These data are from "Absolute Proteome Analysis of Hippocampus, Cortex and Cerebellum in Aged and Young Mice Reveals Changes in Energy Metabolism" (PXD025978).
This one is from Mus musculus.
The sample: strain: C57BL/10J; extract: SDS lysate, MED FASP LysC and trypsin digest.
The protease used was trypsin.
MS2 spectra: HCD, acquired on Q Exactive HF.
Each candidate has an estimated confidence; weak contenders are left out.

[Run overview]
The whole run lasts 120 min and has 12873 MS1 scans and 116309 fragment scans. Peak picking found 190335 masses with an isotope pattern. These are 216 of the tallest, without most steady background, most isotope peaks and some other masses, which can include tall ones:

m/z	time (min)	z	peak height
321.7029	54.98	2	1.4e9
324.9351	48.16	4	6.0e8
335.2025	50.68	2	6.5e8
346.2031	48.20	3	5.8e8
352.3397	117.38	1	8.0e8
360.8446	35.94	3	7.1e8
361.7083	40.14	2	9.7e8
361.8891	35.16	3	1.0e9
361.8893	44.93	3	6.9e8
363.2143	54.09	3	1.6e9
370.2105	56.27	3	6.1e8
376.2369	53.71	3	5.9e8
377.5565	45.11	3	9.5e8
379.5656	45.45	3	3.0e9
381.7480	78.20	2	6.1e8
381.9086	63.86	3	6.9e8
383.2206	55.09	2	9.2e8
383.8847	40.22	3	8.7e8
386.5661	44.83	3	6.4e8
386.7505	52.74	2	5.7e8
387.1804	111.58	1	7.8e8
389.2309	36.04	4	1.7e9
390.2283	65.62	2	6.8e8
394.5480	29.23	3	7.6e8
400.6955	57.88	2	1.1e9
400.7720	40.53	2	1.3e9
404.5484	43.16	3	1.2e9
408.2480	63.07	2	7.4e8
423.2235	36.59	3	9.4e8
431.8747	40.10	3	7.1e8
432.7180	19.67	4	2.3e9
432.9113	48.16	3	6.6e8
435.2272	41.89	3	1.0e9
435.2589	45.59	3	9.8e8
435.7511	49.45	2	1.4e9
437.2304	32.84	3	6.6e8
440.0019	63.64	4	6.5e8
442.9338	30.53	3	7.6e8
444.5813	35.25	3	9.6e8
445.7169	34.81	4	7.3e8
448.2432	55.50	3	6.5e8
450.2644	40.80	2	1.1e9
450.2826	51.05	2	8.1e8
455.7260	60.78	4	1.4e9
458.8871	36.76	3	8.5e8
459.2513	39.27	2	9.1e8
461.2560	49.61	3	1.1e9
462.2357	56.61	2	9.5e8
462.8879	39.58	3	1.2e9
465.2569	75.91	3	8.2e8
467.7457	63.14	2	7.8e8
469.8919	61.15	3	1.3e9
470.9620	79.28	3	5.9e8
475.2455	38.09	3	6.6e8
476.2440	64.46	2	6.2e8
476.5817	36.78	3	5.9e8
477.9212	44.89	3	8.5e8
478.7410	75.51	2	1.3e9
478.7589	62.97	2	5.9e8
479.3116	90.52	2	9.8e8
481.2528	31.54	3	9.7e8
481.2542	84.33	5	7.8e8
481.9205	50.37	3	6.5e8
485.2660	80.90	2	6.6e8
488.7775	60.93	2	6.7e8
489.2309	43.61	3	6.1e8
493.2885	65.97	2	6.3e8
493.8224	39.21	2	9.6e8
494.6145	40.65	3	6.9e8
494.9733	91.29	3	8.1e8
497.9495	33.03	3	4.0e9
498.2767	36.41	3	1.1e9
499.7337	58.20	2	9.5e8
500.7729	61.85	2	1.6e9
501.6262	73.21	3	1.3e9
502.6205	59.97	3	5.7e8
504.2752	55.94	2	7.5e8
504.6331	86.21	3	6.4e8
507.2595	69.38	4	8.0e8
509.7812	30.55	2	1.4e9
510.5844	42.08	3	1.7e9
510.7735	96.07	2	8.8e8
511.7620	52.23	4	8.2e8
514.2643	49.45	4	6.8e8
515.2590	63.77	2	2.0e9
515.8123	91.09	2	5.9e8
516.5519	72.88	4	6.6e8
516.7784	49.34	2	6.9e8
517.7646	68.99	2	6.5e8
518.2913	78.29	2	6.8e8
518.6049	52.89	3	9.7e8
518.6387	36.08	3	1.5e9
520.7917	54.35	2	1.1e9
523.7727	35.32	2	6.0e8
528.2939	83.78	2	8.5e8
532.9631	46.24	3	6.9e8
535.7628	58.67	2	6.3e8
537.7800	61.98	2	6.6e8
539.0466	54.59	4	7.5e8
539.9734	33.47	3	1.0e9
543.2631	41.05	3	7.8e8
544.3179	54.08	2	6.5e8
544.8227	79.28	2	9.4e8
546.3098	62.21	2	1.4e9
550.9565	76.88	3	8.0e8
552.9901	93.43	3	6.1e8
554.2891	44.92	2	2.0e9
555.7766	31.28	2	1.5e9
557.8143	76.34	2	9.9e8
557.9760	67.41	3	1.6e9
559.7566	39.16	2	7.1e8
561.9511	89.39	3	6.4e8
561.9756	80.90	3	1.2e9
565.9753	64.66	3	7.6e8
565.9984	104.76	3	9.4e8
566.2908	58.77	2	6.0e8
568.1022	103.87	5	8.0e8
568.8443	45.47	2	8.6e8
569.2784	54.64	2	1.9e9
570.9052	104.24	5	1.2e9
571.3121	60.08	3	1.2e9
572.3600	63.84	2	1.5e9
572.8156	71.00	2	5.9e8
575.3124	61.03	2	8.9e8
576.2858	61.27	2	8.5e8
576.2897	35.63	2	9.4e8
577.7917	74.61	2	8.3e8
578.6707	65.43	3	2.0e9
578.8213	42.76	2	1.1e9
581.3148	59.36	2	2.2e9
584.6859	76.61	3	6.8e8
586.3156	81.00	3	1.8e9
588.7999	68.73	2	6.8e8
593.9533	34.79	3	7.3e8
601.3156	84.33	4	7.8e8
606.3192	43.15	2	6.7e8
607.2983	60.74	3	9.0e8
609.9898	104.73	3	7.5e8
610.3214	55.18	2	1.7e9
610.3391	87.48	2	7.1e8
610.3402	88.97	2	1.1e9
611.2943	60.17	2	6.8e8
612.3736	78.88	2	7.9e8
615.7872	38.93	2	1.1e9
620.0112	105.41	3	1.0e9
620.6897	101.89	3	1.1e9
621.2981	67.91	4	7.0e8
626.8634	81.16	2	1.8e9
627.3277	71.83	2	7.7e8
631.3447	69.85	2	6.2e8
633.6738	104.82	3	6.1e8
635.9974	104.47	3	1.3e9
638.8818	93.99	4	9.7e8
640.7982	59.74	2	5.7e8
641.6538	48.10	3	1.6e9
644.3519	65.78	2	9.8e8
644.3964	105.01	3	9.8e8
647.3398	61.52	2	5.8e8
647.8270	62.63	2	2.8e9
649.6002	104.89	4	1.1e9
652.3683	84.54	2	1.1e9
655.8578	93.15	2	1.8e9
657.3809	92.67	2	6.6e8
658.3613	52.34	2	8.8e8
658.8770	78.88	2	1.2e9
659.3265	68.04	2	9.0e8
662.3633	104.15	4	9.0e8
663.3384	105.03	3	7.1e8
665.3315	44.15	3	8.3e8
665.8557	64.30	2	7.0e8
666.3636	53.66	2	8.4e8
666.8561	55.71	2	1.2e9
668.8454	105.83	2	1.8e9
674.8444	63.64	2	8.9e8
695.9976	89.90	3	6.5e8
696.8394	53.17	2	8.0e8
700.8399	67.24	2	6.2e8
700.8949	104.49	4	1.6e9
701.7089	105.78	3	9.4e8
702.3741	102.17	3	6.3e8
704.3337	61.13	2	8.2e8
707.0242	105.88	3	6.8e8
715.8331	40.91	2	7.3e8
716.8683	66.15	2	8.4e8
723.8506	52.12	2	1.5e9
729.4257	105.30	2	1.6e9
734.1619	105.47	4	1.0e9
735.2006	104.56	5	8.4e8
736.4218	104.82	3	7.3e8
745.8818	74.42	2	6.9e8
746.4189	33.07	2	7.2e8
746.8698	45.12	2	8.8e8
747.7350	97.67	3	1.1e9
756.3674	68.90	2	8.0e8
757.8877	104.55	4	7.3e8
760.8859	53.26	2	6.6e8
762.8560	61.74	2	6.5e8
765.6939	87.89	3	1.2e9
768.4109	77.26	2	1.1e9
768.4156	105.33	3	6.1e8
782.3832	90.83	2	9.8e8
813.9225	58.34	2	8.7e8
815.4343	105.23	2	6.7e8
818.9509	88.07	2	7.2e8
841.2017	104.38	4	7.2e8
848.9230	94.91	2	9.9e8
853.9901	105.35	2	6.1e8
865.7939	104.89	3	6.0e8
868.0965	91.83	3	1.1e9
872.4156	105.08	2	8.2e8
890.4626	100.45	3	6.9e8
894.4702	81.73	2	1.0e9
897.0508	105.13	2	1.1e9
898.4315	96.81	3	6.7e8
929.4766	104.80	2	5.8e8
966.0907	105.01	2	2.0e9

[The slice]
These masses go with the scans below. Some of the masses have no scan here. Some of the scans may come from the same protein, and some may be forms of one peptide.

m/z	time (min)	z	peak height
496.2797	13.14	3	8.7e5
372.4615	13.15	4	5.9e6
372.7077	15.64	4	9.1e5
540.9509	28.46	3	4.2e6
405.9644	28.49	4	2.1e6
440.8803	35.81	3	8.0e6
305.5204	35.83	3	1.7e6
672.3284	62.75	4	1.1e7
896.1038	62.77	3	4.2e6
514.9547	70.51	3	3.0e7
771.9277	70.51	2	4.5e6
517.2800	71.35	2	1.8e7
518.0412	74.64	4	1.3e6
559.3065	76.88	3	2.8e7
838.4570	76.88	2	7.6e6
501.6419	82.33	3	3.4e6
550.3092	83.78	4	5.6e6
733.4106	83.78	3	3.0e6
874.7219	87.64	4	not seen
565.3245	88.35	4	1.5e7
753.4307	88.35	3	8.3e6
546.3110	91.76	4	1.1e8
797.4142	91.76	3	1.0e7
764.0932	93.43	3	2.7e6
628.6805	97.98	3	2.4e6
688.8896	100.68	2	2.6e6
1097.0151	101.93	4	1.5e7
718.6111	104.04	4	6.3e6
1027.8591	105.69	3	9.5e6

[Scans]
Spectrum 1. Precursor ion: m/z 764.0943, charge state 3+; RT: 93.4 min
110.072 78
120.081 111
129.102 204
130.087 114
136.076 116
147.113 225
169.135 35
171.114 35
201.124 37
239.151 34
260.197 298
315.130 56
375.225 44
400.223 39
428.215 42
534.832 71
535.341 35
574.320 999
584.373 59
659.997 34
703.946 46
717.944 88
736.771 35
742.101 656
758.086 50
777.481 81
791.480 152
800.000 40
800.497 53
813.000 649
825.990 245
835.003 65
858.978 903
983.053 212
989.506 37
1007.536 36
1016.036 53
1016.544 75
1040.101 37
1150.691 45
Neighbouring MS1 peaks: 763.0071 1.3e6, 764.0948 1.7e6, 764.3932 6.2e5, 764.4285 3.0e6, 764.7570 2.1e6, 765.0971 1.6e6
Peak annotations: b2-NH3 2+ = 120.081, y1-H2O = 129.102, y1-NH3 = 130.087, y1 = 147.113, internal GI = 171.114, b2-NH3 = 239.151, y2 = 260.197, internal AGAD = 315.130, y3 = 375.225, b9 2+ = 534.832, y6 = 574.320, b13 2+ = 717.944, precursor-H2O 3+ = 758.086, b14 2+ = 791.480, b15 2+ = 858.978, b19-NH3 2+ = 1007.536, b19 2+ = 1016.036, b19 2+ isotope = 1016.544, b10-NH3 = 1150.691
Possible identities:
- VRTIIIRSEVPGIFC[+31.9898]AGADLK (uncertain, 40%)
- another sequence or form (uncertain, 60%)
From: Methylglutaconyl-CoA hydratase, mitochondrial (Auh, Q9JLZ3), if the peptide is right

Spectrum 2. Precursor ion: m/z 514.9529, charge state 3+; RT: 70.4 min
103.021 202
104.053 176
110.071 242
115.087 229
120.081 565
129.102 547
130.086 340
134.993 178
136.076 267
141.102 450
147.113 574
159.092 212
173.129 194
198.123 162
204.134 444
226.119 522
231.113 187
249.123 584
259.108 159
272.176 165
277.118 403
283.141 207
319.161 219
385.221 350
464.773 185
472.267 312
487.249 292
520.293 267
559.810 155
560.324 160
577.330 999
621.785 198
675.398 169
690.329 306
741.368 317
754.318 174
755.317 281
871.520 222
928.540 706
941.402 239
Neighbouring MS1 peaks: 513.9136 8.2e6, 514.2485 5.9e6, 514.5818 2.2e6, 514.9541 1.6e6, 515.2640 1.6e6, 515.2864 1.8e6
Peak annotations: imm(M) = 104.053, imm(F) = 120.081, y1-H2O = 129.102, y1-NH3 = 130.086, y1 = 147.113, internal PQ-CO = 198.123, internal PQ = 226.119, a2 = 249.123, b2-H2O = 259.108, b2 = 277.118, internal PQG = 283.141, y11 3+ = 385.221, y9 2+ = 464.773, y10-NH3 2+ = 520.293, y11 2+ = 577.330, y6 = 675.398, y8 = 871.520, y9 = 928.540
Possible identities:
- EFLPQGPVAMRVAK (secure, 99%)
From: Methylglutaconyl-CoA hydratase, mitochondrial (Auh, Q9JLZ3)

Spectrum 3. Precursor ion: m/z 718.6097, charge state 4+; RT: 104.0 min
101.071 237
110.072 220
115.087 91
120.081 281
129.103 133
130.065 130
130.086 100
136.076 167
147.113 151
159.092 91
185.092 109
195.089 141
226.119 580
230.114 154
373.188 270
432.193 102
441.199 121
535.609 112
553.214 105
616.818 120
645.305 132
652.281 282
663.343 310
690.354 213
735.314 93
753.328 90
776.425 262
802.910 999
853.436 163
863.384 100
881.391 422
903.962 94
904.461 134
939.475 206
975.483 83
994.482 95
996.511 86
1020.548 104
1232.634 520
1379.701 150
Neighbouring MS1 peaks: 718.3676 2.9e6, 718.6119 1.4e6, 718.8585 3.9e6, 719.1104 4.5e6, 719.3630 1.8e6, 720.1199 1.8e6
Peak annotations: imm(Q) = 101.071, imm(H) = 110.072, imm(F) = 120.081, y1-H2O = 129.103, y1-NH3 = 130.086, y1 = 147.113, imm(W) = 159.092, b2 = 195.089, internal PQ = 226.119, internal TQ = 230.114, internal PQF = 373.188, b8-H2O 2+ = 432.193, b8 2+ = 441.199, y14 3+ = 535.609, b5 = 553.214, y11 2+ = 616.818, b6 = 652.281, y6 = 663.343, y12 2+ = 690.354, b7-H2O = 735.314, b7 = 753.328, y7 = 776.425, y14 2+ = 802.910, y15 2+ = 853.436, b8-H2O = 863.384, b8 = 881.391, y16 2+ = 903.962, y16 2+ isotope = 904.461, y17 2+ = 939.475, b9 = 994.482, y9 = 1020.548, y11 = 1232.634, y12 = 1379.701
Possible identities:
- GHN[+0.9840]GWVTQIATTPQFPDMILSASRDK (probable, 95%)
From: Small ribosomal subunit protein RACK1 (Rack1, P68040)

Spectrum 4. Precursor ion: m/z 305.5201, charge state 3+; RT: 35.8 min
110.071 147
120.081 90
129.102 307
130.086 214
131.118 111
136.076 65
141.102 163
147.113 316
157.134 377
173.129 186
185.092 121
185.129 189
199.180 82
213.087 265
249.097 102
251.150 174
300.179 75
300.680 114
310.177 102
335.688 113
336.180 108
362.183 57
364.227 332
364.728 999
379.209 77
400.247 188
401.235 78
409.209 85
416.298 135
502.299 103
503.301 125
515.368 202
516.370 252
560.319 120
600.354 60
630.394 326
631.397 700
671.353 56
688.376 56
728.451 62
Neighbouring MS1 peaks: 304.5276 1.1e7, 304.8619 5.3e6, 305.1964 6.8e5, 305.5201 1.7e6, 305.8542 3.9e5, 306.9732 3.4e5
Peak annotations: imm(H) = 110.071, y1-H2O = 129.102, y1-NH3 = 130.086, imm(Y) = 136.076, y1 = 147.113, a2 = 199.180, y2 = 310.177, y5-NH3 2+ = 336.180, y6 2+ = 401.235, y4 = 560.319, y5-NH3 = 671.353, y5 = 688.376
Possible identities:
- LLQHLYK (secure, 99%)
From: Heat shock 70 kDa protein 13 (Hspa13, Q8BM72)

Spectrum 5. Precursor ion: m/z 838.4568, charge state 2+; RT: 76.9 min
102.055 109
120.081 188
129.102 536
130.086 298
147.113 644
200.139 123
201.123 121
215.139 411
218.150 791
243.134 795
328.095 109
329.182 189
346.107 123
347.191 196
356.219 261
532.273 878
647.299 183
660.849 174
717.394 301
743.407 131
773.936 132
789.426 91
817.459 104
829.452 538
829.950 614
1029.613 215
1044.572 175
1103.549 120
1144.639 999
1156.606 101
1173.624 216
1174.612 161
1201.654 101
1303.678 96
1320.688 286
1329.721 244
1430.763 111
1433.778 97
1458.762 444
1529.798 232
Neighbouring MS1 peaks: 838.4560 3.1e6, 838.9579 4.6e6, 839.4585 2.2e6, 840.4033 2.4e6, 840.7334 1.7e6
Peak annotations: a1 = 102.055, imm(F) = 120.081, y1-H2O = 129.102, y1-NH3 = 130.086, y1 = 147.113, y2-H2O = 200.139, y2-NH3 = 201.123, a2 = 215.139, y2 = 218.150, b2 = 243.134, y3-H2O = 329.182, y3 = 347.191, b3 = 356.219, y5 = 532.273, y6 = 647.299, y12 2+ = 660.849, y13 2+ = 717.394, y14 2+ = 773.936, b7 = 817.459, precursor-H2O 2+ = 829.452, precursor-NH3 2+ = 829.950, b9 = 1029.613, b10 = 1144.639, y11-NH3 = 1156.606, y11 = 1173.624, b11 = 1201.654, y12-NH3 = 1303.678, y12 = 1320.688, b12 = 1329.721, a13 = 1430.763, y13 = 1433.778, b13 = 1458.762, b14 = 1529.798
Possible identities:
- ELIFSARVLDGQEAK (secure, 99%)
From: Methylglutaconyl-CoA hydratase, mitochondrial (Auh, Q9JLZ3)

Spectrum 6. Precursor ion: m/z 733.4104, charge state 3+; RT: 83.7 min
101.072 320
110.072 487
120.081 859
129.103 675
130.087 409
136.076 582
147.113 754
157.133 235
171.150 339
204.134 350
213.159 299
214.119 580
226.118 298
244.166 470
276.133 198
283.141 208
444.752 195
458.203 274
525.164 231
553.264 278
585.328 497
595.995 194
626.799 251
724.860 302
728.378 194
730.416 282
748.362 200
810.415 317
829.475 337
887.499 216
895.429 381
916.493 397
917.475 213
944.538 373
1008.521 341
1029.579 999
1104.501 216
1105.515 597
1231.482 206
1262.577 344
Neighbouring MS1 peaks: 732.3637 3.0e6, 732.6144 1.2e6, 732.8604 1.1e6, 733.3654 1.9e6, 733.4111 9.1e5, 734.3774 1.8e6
Peak annotations: imm(Q) = 101.072, imm(F) = 120.081, y1-H2O = 129.103, y1-NH3 = 130.087, y1 = 147.113, a2 = 157.133, internal PQG = 283.141, y11 2+ = 585.328, b8 = 916.493, y9 = 944.538, b9 = 1029.579
Possible identities:
- ALDLAREFLPQGPVAM[+15.9949]RVAK (probable, 90%)
From: Methylglutaconyl-CoA hydratase, mitochondrial (Auh, Q9JLZ3)

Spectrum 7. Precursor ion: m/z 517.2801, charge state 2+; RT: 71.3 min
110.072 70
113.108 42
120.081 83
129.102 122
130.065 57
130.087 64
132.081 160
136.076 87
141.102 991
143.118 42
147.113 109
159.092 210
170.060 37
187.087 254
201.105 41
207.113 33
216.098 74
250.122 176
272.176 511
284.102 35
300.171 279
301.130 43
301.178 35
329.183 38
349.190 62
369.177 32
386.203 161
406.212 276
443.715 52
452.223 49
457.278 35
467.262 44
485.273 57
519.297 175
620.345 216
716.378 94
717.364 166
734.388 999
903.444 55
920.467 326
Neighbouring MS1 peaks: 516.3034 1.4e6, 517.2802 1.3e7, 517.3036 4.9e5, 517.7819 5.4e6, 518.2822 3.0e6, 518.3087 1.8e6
Peak annotations: y1-H2O = 129.102, y1-NH3 = 130.087, y1 = 147.113, imm(W) = 159.092, internal NT = 216.098, y2 = 250.122, a2 = 272.176, b2 = 300.171, internal WN = 301.130, internal NTL = 329.183, y3 = 349.190, internal NTLG = 386.203, y4 = 406.212, y8-NH3 2+ = 452.223, y5 = 519.297, y6 = 620.345, y7-H2O = 716.378, y7-NH3 = 717.364, y7 = 734.388, y8-NH3 = 903.444, y8 = 920.467
Possible identities:
- LWNTLGVCK (secure, 99%)
From: Small ribosomal subunit protein RACK1 (Rack1, P68040)

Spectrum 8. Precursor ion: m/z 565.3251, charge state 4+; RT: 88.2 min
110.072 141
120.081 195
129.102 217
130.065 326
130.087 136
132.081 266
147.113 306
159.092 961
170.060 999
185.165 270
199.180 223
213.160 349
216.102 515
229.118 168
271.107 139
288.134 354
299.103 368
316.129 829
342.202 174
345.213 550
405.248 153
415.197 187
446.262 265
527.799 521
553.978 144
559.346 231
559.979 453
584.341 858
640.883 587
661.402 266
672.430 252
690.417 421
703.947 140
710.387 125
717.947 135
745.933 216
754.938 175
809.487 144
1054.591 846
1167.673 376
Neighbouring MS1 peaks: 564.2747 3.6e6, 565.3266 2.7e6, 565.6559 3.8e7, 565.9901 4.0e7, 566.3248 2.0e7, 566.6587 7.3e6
Peak annotations: b2-NH3 2+ = 120.081, y1-H2O = 129.102, y1-NH3 = 130.087, y1 = 147.113, y4 = 446.262, b12 2+ = 661.402, b13 2+ = 717.947
Possible identities:
- VRTIIIRSEVPGIFCAGADLK (uncertain, 60%)
- another sequence or form (uncertain, 40%)
From: Methylglutaconyl-CoA hydratase, mitochondrial (Auh, Q9JLZ3), if the peptide is right
Probable second peptide in the scan: WEVLIGSTHILTPTK, 3+, precursor 565.66. Ions: b2 = 316.129, y3 = 345.213, b3 = 415.197, y5 = 559.346, y6 = 672.430, y7 = 809.487, y10 = 1054.591, y11 = 1167.673

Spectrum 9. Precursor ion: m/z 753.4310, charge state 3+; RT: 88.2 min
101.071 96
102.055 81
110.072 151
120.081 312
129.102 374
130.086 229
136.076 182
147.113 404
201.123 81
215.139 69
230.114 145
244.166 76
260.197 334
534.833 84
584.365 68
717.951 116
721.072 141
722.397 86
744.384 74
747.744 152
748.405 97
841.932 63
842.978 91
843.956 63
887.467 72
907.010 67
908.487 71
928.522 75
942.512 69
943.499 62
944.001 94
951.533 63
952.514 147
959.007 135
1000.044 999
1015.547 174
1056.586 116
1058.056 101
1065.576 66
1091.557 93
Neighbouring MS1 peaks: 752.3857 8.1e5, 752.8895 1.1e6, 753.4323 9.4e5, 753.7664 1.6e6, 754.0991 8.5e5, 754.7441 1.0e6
Peak annotations: imm(E) = 102.055, b2-NH3 2+ = 120.081, y1-H2O = 129.102, y1-NH3 = 130.086, y1 = 147.113, internal TI = 215.139, y2 = 260.197, b9 2+ = 534.833, b10 2+ = 584.365, b13 2+ = 717.951, b15 2+ = 842.978, b17 2+ = 907.010, y18 2+ = 951.533, b19 2+ = 1000.044, b20 2+ = 1056.586, y11 = 1091.557
Possible identities:
- VRTIIIRSEVPGIFCAGADLK (probable, 90%)
From: Methylglutaconyl-CoA hydratase, mitochondrial (Auh, Q9JLZ3)

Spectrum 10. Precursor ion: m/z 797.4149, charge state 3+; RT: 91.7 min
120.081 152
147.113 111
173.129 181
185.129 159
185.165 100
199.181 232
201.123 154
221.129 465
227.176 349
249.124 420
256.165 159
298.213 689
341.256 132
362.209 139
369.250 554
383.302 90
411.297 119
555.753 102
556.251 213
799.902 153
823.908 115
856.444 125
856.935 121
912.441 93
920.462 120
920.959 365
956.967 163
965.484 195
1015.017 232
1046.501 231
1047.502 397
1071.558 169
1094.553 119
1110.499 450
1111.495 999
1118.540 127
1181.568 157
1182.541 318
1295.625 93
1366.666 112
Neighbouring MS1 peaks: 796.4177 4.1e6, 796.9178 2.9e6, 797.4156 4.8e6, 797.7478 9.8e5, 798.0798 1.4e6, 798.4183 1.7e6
Peak annotations: no assignments
Possible identities: no peptide assigned

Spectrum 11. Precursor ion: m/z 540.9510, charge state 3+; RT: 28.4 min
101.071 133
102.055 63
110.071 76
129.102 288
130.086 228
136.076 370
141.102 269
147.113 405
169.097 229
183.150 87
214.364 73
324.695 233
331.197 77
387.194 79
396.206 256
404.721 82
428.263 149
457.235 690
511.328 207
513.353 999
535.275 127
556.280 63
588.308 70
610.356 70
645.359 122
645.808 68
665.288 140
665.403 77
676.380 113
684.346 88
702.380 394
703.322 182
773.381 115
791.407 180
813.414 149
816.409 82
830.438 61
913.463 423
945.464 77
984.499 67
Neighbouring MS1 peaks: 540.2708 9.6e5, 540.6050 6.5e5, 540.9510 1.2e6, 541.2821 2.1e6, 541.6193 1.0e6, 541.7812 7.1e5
Peak annotations: imm(Q) = 101.071, imm(E) = 102.055, y1-H2O = 129.102, y1-NH3 = 130.086, imm(Y) = 136.076, y1 = 147.113, b6 2+ = 396.206, precursor-NH3 3+ = 535.275, y6 = 645.359, b11 2+ = 645.808, b5 = 676.380, y7 = 702.380, b6 = 791.407, y8-NH3 = 813.414, y8 = 830.438, y9 = 945.464
Possible identities:
- KRDIYDQGGEQAIK (probable, 90%)
From: DnaJ homolog subfamily A member 4 (Dnaja4, Q9JMC3)

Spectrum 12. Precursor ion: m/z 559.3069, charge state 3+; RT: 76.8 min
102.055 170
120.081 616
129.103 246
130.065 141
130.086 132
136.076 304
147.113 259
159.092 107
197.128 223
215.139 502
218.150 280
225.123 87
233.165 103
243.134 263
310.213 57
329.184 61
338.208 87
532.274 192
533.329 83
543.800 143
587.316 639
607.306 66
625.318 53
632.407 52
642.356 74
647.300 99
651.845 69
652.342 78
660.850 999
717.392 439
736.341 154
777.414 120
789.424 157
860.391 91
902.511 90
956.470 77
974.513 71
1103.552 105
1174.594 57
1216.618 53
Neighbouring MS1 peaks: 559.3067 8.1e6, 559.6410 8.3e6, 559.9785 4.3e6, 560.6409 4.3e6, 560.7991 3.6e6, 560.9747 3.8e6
Same neutral mass as scan 5, in a different charge state and at about the same time. Shared peaks include that scan's b2, y1, y2, y5, y6, y12 2+ and y13 2+.
Peak annotations: a1 = 102.055, imm(F) = 120.081, y1-H2O = 129.103, y1-NH3 = 130.086, y1 = 147.113, a2 = 215.139, y2 = 218.150, b2-H2O = 225.123, b2 = 243.134, y3-H2O = 329.184, b3-H2O = 338.208, y5 = 532.274, y10 2+ = 543.800, y11 2+ = 587.316, y6 = 647.300, y12-H2O 2+ = 651.845, y12-NH3 2+ = 652.342, y12 2+ = 660.850, y13 2+ = 717.392
Possible identities:
- ELIFSARVLDGQEAK (secure, 99%)
From: Methylglutaconyl-CoA hydratase, mitochondrial (Auh, Q9JLZ3)

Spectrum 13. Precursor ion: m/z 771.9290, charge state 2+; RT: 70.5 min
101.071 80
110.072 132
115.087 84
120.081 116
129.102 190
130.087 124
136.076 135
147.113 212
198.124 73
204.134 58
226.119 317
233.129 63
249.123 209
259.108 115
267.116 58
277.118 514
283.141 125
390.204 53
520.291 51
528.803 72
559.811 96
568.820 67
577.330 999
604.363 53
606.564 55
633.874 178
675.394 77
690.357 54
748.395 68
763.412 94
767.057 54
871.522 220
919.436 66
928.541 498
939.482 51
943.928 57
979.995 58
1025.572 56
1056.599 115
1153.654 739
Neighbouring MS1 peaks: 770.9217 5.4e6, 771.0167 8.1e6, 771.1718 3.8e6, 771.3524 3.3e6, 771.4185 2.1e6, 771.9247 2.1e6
The same neutral mass as scan 2, at another charge and at about the same time. Shared peaks include that scan's b2, y1, y6, y8, y9 and y11 2+.
Peak annotations: imm(Q) = 101.071, imm(F) = 120.081, y1-H2O = 129.102, y1-NH3 = 130.087, y1 = 147.113, internal PQ-CO = 198.124, internal PQ = 226.119, a2 = 249.123, b2-H2O = 259.108, b2 = 277.118, internal PQG = 283.141, b3 = 390.204, y10-NH3 2+ = 520.291, y10 2+ = 528.803, y11-NH3 2+ = 568.820, y11 2+ = 577.330, y5 = 604.363, y12 2+ = 633.874, y6 = 675.394, b13-NH3 2+ = 690.357, precursor-NH3 2+ = 763.412, y8 = 871.522, y9 = 928.541, y10 = 1056.599, y11 = 1153.654
Possible identities:
- EFLPQGPVAMRVAK (secure, 99%)
From: Methylglutaconyl-CoA hydratase, mitochondrial (Auh, Q9JLZ3)

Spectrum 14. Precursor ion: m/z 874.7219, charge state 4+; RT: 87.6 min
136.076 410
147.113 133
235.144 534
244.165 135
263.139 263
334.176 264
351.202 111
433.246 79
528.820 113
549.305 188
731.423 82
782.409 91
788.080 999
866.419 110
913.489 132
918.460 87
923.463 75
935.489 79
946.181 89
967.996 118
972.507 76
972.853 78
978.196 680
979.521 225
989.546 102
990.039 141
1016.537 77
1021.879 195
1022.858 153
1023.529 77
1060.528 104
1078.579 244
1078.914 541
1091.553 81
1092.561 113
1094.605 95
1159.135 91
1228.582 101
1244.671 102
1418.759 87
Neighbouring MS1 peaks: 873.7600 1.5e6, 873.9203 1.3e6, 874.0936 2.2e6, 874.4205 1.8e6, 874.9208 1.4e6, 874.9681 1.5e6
Peak annotations: imm(Y) = 136.076, y1 = 147.113, a2 = 235.144, b2 = 263.139, b3 = 334.176, b4 = 433.246, y10 2+ = 528.820, y26 3+ = 913.489, y28 3+ = 978.196, y19 2+ = 989.546, y29 3+ = 1021.879, y31 3+ = 1078.579, y31 3+ isotope = 1078.914, y21 2+ = 1094.605, y24 2+ = 1244.671
Possible identities:
- YVAVMPPHIGDQPLTGAYTVTLDGRGPSRVISK (probable, 90%)
From: Flavin reductase (NADPH) (Blvrb, Q923D2)

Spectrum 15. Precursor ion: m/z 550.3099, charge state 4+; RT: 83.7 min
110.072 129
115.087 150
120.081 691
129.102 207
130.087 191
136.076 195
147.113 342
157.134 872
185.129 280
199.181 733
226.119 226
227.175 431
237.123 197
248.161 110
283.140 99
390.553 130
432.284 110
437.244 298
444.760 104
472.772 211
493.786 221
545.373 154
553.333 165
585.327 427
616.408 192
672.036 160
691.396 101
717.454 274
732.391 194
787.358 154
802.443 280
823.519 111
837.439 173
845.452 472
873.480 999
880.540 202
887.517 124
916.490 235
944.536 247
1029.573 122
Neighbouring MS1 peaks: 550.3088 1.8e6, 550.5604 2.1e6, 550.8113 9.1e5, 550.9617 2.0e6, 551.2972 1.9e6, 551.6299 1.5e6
Same neutral mass as scan 6, in a different charge state and at about the same time. Recurring here: that scan's b8, b9, y1, y9 and y11 2+.
Peak annotations: imm(F) = 120.081, y1-H2O = 129.102, y1-NH3 = 130.087, y1 = 147.113, a2 = 157.134, b2 = 185.129, internal PQG = 283.140, y11 3+ = 390.553, y9 2+ = 472.772, y11 2+ = 585.327, y18 3+ = 672.036, y6 = 691.396, y8-CH4SO = 823.519, y9-CH4SO = 880.540, y8 = 887.517, b8 = 916.490, y9 = 944.536, b9 = 1029.573
Possible identities:
- ALDLAREFLPQGPVAM[+15.9949]RVAK (probable, 90%)
From: Methylglutaconyl-CoA hydratase, mitochondrial (Auh, Q9JLZ3)

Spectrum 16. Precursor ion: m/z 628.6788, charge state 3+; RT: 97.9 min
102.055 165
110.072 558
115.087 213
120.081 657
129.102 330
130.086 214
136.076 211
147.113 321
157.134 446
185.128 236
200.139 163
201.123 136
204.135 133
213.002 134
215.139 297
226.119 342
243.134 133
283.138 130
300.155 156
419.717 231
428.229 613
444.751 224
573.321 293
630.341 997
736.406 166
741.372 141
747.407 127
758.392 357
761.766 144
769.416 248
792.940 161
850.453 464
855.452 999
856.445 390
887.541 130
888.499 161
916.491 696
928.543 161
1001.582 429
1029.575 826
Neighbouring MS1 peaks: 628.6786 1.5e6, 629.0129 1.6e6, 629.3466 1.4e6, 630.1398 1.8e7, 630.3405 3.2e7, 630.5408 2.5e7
Against scan 6, this peptide measures about 314.19 Da lighter. Shared peaks include scan 6's b8 and b9. Moved by the same mass, divided by the ion's charge: that scan's y9 to 630.341 (y6 here), y11 2+ to 428.229 (y8 2+ here).
Peak annotations: imm(E) = 102.055, imm(F) = 120.081, a2 = 157.134, b2 = 185.128, internal PQ = 226.119, internal PQG = 283.138, b3 = 300.155, y8-NH3 2+ = 419.717, y8 2+ = 428.229, y5 = 573.321, y6 = 630.341, y7-NH3 = 741.372, y7 = 758.392, b7 = 769.416, y14 2+ = 792.940, y15 2+ = 850.453, y8 = 855.452, a8 = 888.499, b8 = 916.491, a9 = 1001.582, b9 = 1029.575
Possible identities:
- ALDLAREFLPQGPVAMR (secure, 99%)
From: Methylglutaconyl-CoA hydratase, mitochondrial (Auh, Q9JLZ3)

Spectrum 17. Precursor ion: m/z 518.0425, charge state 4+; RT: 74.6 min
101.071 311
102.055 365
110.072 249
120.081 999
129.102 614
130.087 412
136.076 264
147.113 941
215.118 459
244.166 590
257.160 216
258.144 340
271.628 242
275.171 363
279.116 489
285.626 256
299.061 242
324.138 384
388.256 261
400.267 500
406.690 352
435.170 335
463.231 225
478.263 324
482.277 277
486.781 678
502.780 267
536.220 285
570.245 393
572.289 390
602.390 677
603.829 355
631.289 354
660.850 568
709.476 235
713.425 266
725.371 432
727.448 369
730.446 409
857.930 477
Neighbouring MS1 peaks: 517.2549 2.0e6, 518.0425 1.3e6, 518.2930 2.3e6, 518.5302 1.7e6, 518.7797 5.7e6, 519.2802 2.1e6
Peak annotations: imm(E) = 102.055, imm(H) = 110.072, y1-H2O = 129.102, y1-NH3 = 130.087, imm(Y) = 136.076, y1 = 147.113, b6 = 709.476
Possible identities:
- ILRVINEPTAAAMAYGLHK picked at isotope +1 (outside chance, 35%)
- another sequence or form (favoured, 65%)
From: Heat shock 70 kDa protein 13 (Hspa13, Q8BM72), if the peptide is right

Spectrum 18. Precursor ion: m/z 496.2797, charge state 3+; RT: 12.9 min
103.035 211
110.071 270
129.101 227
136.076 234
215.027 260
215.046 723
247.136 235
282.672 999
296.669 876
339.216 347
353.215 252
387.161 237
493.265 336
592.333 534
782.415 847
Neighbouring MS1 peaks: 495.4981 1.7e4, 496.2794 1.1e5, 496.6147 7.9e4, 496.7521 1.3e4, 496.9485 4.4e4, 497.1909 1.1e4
Peak annotations: imm(H) = 110.071, y1-H2O = 129.101, imm(Y) = 136.076, b4 2+ = 247.136, b5 2+ = 296.669, b6 2+ = 353.215, b4 = 493.265, b5 = 592.333, y6 = 782.415
Possible identities:
- HRAQVIYTRNTK (probable, 90%)
From: Small ribosomal subunit protein eS25 (Rps25, P62852)

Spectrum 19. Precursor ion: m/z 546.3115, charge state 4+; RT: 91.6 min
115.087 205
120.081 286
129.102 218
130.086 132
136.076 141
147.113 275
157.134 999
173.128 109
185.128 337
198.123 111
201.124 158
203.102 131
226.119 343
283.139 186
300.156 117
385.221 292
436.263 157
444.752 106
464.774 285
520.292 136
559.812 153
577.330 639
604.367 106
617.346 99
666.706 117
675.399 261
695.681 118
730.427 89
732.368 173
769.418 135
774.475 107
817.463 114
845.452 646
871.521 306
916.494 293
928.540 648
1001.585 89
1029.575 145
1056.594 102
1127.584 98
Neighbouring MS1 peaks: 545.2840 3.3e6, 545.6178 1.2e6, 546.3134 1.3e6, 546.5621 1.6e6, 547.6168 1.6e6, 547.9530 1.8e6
Relative to scan 6, the neutral mass is about 15.99 Da lighter. Recurring here: scan 6's b8, b9 and y1. Moved by the same mass, divided by the ion's charge: that scan's y9 to 928.540, y11 2+ to 577.330.
Peak annotations: imm(F) = 120.081, y1-H2O = 129.102, y1-NH3 = 130.086, y1 = 147.113, a2 = 157.134, b2 = 185.128, internal PQ-CO = 198.123, y2-NH3 = 201.124, internal PQ = 226.119, internal PQG = 283.139, b3 = 300.156, y8 2+ = 436.263, y9 2+ = 464.774, y10-NH3 2+ = 520.292, y11 2+ = 577.330, y5 = 604.367, y18 3+ = 666.706, y6 = 675.399, b7 = 769.418, y7 = 774.475, y8 = 871.521, b8 = 916.494, y9 = 928.540, a9 = 1001.585, b9 = 1029.575, y10 = 1056.594
Possible identities:
- ALDLAREFLPQGPVAMRVAK (secure, 99%)
From: Methylglutaconyl-CoA hydratase, mitochondrial (Auh, Q9JLZ3)

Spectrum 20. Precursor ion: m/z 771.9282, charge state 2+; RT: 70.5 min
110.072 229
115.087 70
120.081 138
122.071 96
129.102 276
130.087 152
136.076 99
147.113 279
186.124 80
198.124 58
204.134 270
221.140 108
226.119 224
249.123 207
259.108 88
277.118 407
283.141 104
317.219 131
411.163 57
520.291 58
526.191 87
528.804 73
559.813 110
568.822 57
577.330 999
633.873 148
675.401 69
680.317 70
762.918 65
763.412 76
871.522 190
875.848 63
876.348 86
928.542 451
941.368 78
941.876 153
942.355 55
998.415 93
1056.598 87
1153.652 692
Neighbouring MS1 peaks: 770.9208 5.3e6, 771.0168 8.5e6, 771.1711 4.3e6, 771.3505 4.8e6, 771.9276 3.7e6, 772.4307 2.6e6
The same precursor as scan 13 and at about the same time. Recurring here: scan 13's y6, y8, y9, y10, y10 2+, y11, y11 2+ and y12 2+.
Peak annotations: imm(F) = 120.081, y1-H2O = 129.102, y1-NH3 = 130.087, y1 = 147.113, internal PQ-CO = 198.124, internal PQ = 226.119, a2 = 249.123, b2-H2O = 259.108, b2 = 277.118, internal PQG = 283.141, y3 = 317.219, y10-NH3 2+ = 520.291, y10 2+ = 528.804, y11-NH3 2+ = 568.822, y11 2+ = 577.330, y12 2+ = 633.873, y6 = 675.401, precursor-H2O 2+ = 762.918, precursor-NH3 2+ = 763.412, y8 = 871.522, y9 = 928.542, y10 = 1056.598, y11 = 1153.652
Possible identities:
- EFLPQGPVAMRVAK (secure, 99%)
From: Methylglutaconyl-CoA hydratase, mitochondrial (Auh, Q9JLZ3)

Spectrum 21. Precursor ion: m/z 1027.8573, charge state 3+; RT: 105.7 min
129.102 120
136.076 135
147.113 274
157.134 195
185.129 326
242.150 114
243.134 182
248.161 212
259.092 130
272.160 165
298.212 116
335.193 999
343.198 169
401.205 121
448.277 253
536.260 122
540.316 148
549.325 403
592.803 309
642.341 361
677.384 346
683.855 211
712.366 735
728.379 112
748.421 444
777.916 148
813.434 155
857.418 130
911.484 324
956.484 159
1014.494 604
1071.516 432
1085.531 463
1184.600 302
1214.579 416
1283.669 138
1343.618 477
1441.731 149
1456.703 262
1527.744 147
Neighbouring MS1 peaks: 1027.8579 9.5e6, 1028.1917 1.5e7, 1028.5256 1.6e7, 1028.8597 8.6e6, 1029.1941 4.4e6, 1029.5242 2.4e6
Peak annotations: y1-H2O = 129.102, imm(Y) = 136.076, y1 = 147.113, a2 = 157.134, b2 = 185.129, internal GLA = 242.150, internal IE = 243.134, y2 = 248.161, internal EE = 259.092, internal TGL = 272.160, b3 = 298.212, y3 = 335.193, internal QTI = 343.198, y4 = 448.277, b5 = 540.316, y5 = 549.325, y6 = 677.384, b7 = 728.379, y7 = 748.421, b8 = 857.418, y8 = 911.484, b9 = 956.484, y9 = 1014.494, b10 = 1071.516, y10 = 1085.531, b11 = 1184.600, y11 = 1214.579, b12 = 1283.669, y12 = 1343.618, b14 = 1441.731, y13 = 1456.703, y14 = 1527.744
Possible identities:
- LAINQGMEVDLVTGLAIEEACYAQTISTK (secure, 99%)
From: Methylglutaconyl-CoA hydratase, mitochondrial (Auh, Q9JLZ3)

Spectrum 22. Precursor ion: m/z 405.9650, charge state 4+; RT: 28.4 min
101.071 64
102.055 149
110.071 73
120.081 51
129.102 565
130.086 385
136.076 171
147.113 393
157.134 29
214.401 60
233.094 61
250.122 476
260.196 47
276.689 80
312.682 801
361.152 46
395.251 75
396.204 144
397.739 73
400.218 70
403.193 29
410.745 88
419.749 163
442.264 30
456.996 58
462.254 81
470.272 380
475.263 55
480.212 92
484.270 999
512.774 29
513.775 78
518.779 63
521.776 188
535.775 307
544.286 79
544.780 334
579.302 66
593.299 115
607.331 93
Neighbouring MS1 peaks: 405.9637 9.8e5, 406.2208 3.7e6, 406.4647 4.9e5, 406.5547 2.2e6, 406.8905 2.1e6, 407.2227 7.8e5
Peak annotations: imm(Q) = 101.071, imm(E) = 102.055, y1-H2O = 129.102, y1-NH3 = 130.086, imm(Y) = 136.076, y1 = 147.113, y2 = 260.196, b6 2+ = 396.204, y4-NH3 = 442.264
Possible identities:
- KRDIYDQGGEQAIK (uncertain, 60%)
- another sequence or form (uncertain, 40%)
From: DnaJ homolog subfamily A member 4 (Dnaja4, Q9JMC3), if the peptide is right

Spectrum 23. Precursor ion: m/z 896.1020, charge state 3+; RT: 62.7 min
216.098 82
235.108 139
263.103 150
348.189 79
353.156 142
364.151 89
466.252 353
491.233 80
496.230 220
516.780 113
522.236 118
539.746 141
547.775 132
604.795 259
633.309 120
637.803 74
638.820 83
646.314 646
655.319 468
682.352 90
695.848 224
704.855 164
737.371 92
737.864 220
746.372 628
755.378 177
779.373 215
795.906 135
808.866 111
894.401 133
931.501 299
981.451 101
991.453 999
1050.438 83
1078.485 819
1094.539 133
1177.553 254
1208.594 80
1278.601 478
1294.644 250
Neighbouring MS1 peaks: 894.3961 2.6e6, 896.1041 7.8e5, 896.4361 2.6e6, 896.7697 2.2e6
Peak annotations: b2 = 216.098, y4 = 348.189, b3 = 353.156, b9 2+ = 491.233, y11 2+ = 496.230, y6 = 522.236, y12 2+ = 539.746, b10 2+ = 547.775, b11 2+ = 604.795, b12-H2O 2+ = 646.314, b12 2+ = 655.319, b13-H2O 2+ = 695.848, b13 2+ = 704.855, b14-H2O 2+ = 746.372, b14 2+ = 755.378, y9 = 779.373, b15-H2O 2+ = 795.906, y10 = 894.401, b9 = 981.451, y11 = 991.453, y12 = 1078.485, b10 = 1094.539, y13 = 1177.553, y14 = 1278.601
Possible identities:
- TNHIGHTGYLNTVTVSPDGSLCASGGK (secure, 99%)
From: Small ribosomal subunit protein RACK1 (Rack1, P68040)

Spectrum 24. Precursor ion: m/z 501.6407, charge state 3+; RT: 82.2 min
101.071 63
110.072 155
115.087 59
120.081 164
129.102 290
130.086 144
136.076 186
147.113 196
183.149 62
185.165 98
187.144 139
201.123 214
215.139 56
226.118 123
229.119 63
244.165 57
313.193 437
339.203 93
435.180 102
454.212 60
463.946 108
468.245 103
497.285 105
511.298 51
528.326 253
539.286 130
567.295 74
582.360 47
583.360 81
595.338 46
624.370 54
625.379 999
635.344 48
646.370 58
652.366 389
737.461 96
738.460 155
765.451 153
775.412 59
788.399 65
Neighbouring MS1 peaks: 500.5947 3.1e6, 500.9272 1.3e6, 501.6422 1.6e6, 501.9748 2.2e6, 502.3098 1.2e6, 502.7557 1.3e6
Peak annotations: imm(Q) = 101.071, y1-H2O = 129.102, y1-NH3 = 130.086, y1 = 147.113, a2 = 183.149, internal PQ = 226.118, y5 2+ = 313.193, b3 = 339.203, y12 3+ = 463.946, internal PQLE = 468.245, y4-NH3 = 511.298, y4 = 528.326, internal PQLEA = 539.286, a6 = 624.370, y5 = 625.379, b6-NH3 = 635.344, b6 = 652.366, a7 = 737.461, y6 = 738.460, b7 = 765.451
Possible identities:
- LPQLEALLPPRQK (secure, 99%)
From: DnaJ homolog subfamily A member 4 (Dnaja4, Q9JMC3)

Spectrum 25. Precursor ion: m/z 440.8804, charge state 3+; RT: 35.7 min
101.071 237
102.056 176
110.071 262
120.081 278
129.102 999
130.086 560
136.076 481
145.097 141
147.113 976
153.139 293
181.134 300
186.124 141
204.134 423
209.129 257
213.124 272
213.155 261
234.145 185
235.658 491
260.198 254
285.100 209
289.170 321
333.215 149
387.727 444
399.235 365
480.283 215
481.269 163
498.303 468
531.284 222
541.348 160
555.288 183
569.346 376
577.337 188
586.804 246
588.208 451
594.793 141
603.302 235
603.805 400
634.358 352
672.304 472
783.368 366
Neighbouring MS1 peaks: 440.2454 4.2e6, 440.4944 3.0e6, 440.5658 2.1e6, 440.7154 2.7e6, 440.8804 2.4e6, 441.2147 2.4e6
Peak annotations: imm(E) = 102.056, imm(H) = 110.071, imm(F) = 120.081, y1-H2O = 129.102, y1-NH3 = 130.086, y1 = 147.113, y2 = 234.145, b2 = 285.100, y5 2+ = 289.170, y3 = 333.215, y4 = 480.283, y5 = 577.337, b5 = 588.208, y6 = 634.358
Possible identities:
- M[+15.9949]HSSEVGPFVSK (secure, 99%)
From: Methylglutaconyl-CoA hydratase, mitochondrial (Auh, Q9JLZ3)

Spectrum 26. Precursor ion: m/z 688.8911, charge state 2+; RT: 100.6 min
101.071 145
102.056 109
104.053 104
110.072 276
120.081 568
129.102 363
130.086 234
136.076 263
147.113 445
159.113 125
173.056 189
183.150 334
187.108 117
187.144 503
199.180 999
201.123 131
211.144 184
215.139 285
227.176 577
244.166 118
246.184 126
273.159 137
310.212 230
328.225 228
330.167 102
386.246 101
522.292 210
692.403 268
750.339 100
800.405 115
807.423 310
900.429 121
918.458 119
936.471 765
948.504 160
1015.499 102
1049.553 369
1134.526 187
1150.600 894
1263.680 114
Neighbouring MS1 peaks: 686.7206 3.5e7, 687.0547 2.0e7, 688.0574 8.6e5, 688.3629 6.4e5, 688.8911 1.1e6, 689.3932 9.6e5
Peak annotations: no assignments
Possible identities: no reliable match

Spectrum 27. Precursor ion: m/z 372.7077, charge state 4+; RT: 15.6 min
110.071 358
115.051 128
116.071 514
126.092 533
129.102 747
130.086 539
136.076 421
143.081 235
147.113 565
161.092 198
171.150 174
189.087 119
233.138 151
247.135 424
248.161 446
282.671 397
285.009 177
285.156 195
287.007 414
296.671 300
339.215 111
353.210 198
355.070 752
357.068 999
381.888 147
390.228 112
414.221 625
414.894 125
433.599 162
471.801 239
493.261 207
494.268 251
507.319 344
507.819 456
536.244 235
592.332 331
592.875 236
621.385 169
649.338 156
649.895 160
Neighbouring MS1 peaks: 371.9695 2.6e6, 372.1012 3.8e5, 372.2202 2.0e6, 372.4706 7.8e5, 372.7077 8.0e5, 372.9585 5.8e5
Compared with scan 18, the neutral mass is about 0.98 Da heavier. Recurring here: scan 18's b4, b4 2+, b5, b5 2+ and b6 2+.
Peak annotations: imm(H) = 110.071, y2-NH3 2+ = 116.071, y1-H2O = 129.102, y1-NH3 = 130.086, imm(Y) = 136.076, y1 = 147.113, b4 2+ = 247.135, y2 = 248.161, b5 2+ = 296.671, b6 2+ = 353.210, b10 3+ = 414.221, b4 = 493.261, internal YTRN[+0.9840] = 536.244, b5 = 592.332
Possible identities:
- HRAQVIYTRN[+0.9840]TK (favoured, 75%)
- another sequence or form (outside chance, 25%)
From: Small ribosomal subunit protein eS25 (Rps25, P62852), if the peptide is right

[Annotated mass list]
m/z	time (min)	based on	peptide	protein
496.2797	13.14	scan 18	HRAQVIYTRNTK	Rps25
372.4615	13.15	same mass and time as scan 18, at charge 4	HRAQVIYTRNTK	Rps25
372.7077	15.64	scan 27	HRAQVIYTRN[+0.9840]TK (uncertain)	Rps25, if the peptide is right
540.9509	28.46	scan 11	KRDIYDQGGEQAIK	Dnaja4
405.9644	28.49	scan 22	KRDIYDQGGEQAIK (uncertain)	Dnaja4, if the peptide is right
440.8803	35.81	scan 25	M[+15.9949]HSSEVGPFVSK	Auh
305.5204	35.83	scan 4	LLQHLYK	Hspa13
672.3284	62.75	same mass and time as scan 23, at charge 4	TNHIGHTGYLNTVTVSPDGSLCASGGK	Rack1
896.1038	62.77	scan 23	TNHIGHTGYLNTVTVSPDGSLCASGGK	Rack1
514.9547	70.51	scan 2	EFLPQGPVAMRVAK	Auh
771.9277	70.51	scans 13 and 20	EFLPQGPVAMRVAK	Auh
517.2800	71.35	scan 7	LWNTLGVCK	Rack1
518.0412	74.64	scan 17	ILRVINEPTAAAMAYGLHK picked at isotope +1 (only a guess)	Hspa13, if the peptide is right
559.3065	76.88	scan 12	ELIFSARVLDGQEAK	Auh
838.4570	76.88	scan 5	ELIFSARVLDGQEAK	Auh
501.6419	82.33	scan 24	LPQLEALLPPRQK	Dnaja4
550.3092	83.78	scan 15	ALDLAREFLPQGPVAM[+15.9949]RVAK	Auh
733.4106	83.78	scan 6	ALDLAREFLPQGPVAM[+15.9949]RVAK	Auh
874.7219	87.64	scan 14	YVAVMPPHIGDQPLTGAYTVTLDGRGPSRVISK	Blvrb
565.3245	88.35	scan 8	VRTIIIRSEVPGIFCAGADLK (uncertain)	Auh, if the peptide is right
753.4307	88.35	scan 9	VRTIIIRSEVPGIFCAGADLK	Auh
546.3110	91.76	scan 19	ALDLAREFLPQGPVAMRVAK	Auh
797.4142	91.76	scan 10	unknown	-
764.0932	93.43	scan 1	VRTIIIRSEVPGIFC[+31.9898]AGADLK (only a guess)	Auh, if the peptide is right
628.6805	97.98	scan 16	ALDLAREFLPQGPVAMR	Auh
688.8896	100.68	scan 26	unknown	-
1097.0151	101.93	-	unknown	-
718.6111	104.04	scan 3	GHN[+0.9840]GWVTQIATTPQFPDMILSASRDK	Rack1
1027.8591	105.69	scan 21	LAINQGMEVDLVTGLAIEEACYAQTISTK	Auh

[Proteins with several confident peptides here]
- Scans 2, 5, 6, 9, 12, 13, 15, 16, 19, 20, 21 and 25: 7 peptides of Methylglutaconyl-CoA hydratase, mitochondrial (Auh, Q9JLZ3). These scans cover residues 99-119, 124-135, 210-224 and 246-294 of its 314 residues. Scans 1 and 8 may belong here too.
- Scans 3, 7 and 23: 3 peptides of Small ribosomal subunit protein RACK1 (Rack1, P68040). These scans cover residues 13-38, 131-139 and 186-212 of its 317 residues.
- Scans 11 and 24: 2 peptides of DnaJ homolog subfamily A member 4 (Dnaja4, Q9JMC3). These scans cover residues 60-73 and 340-352 of its 397 residues. Scan 22 may belong here too.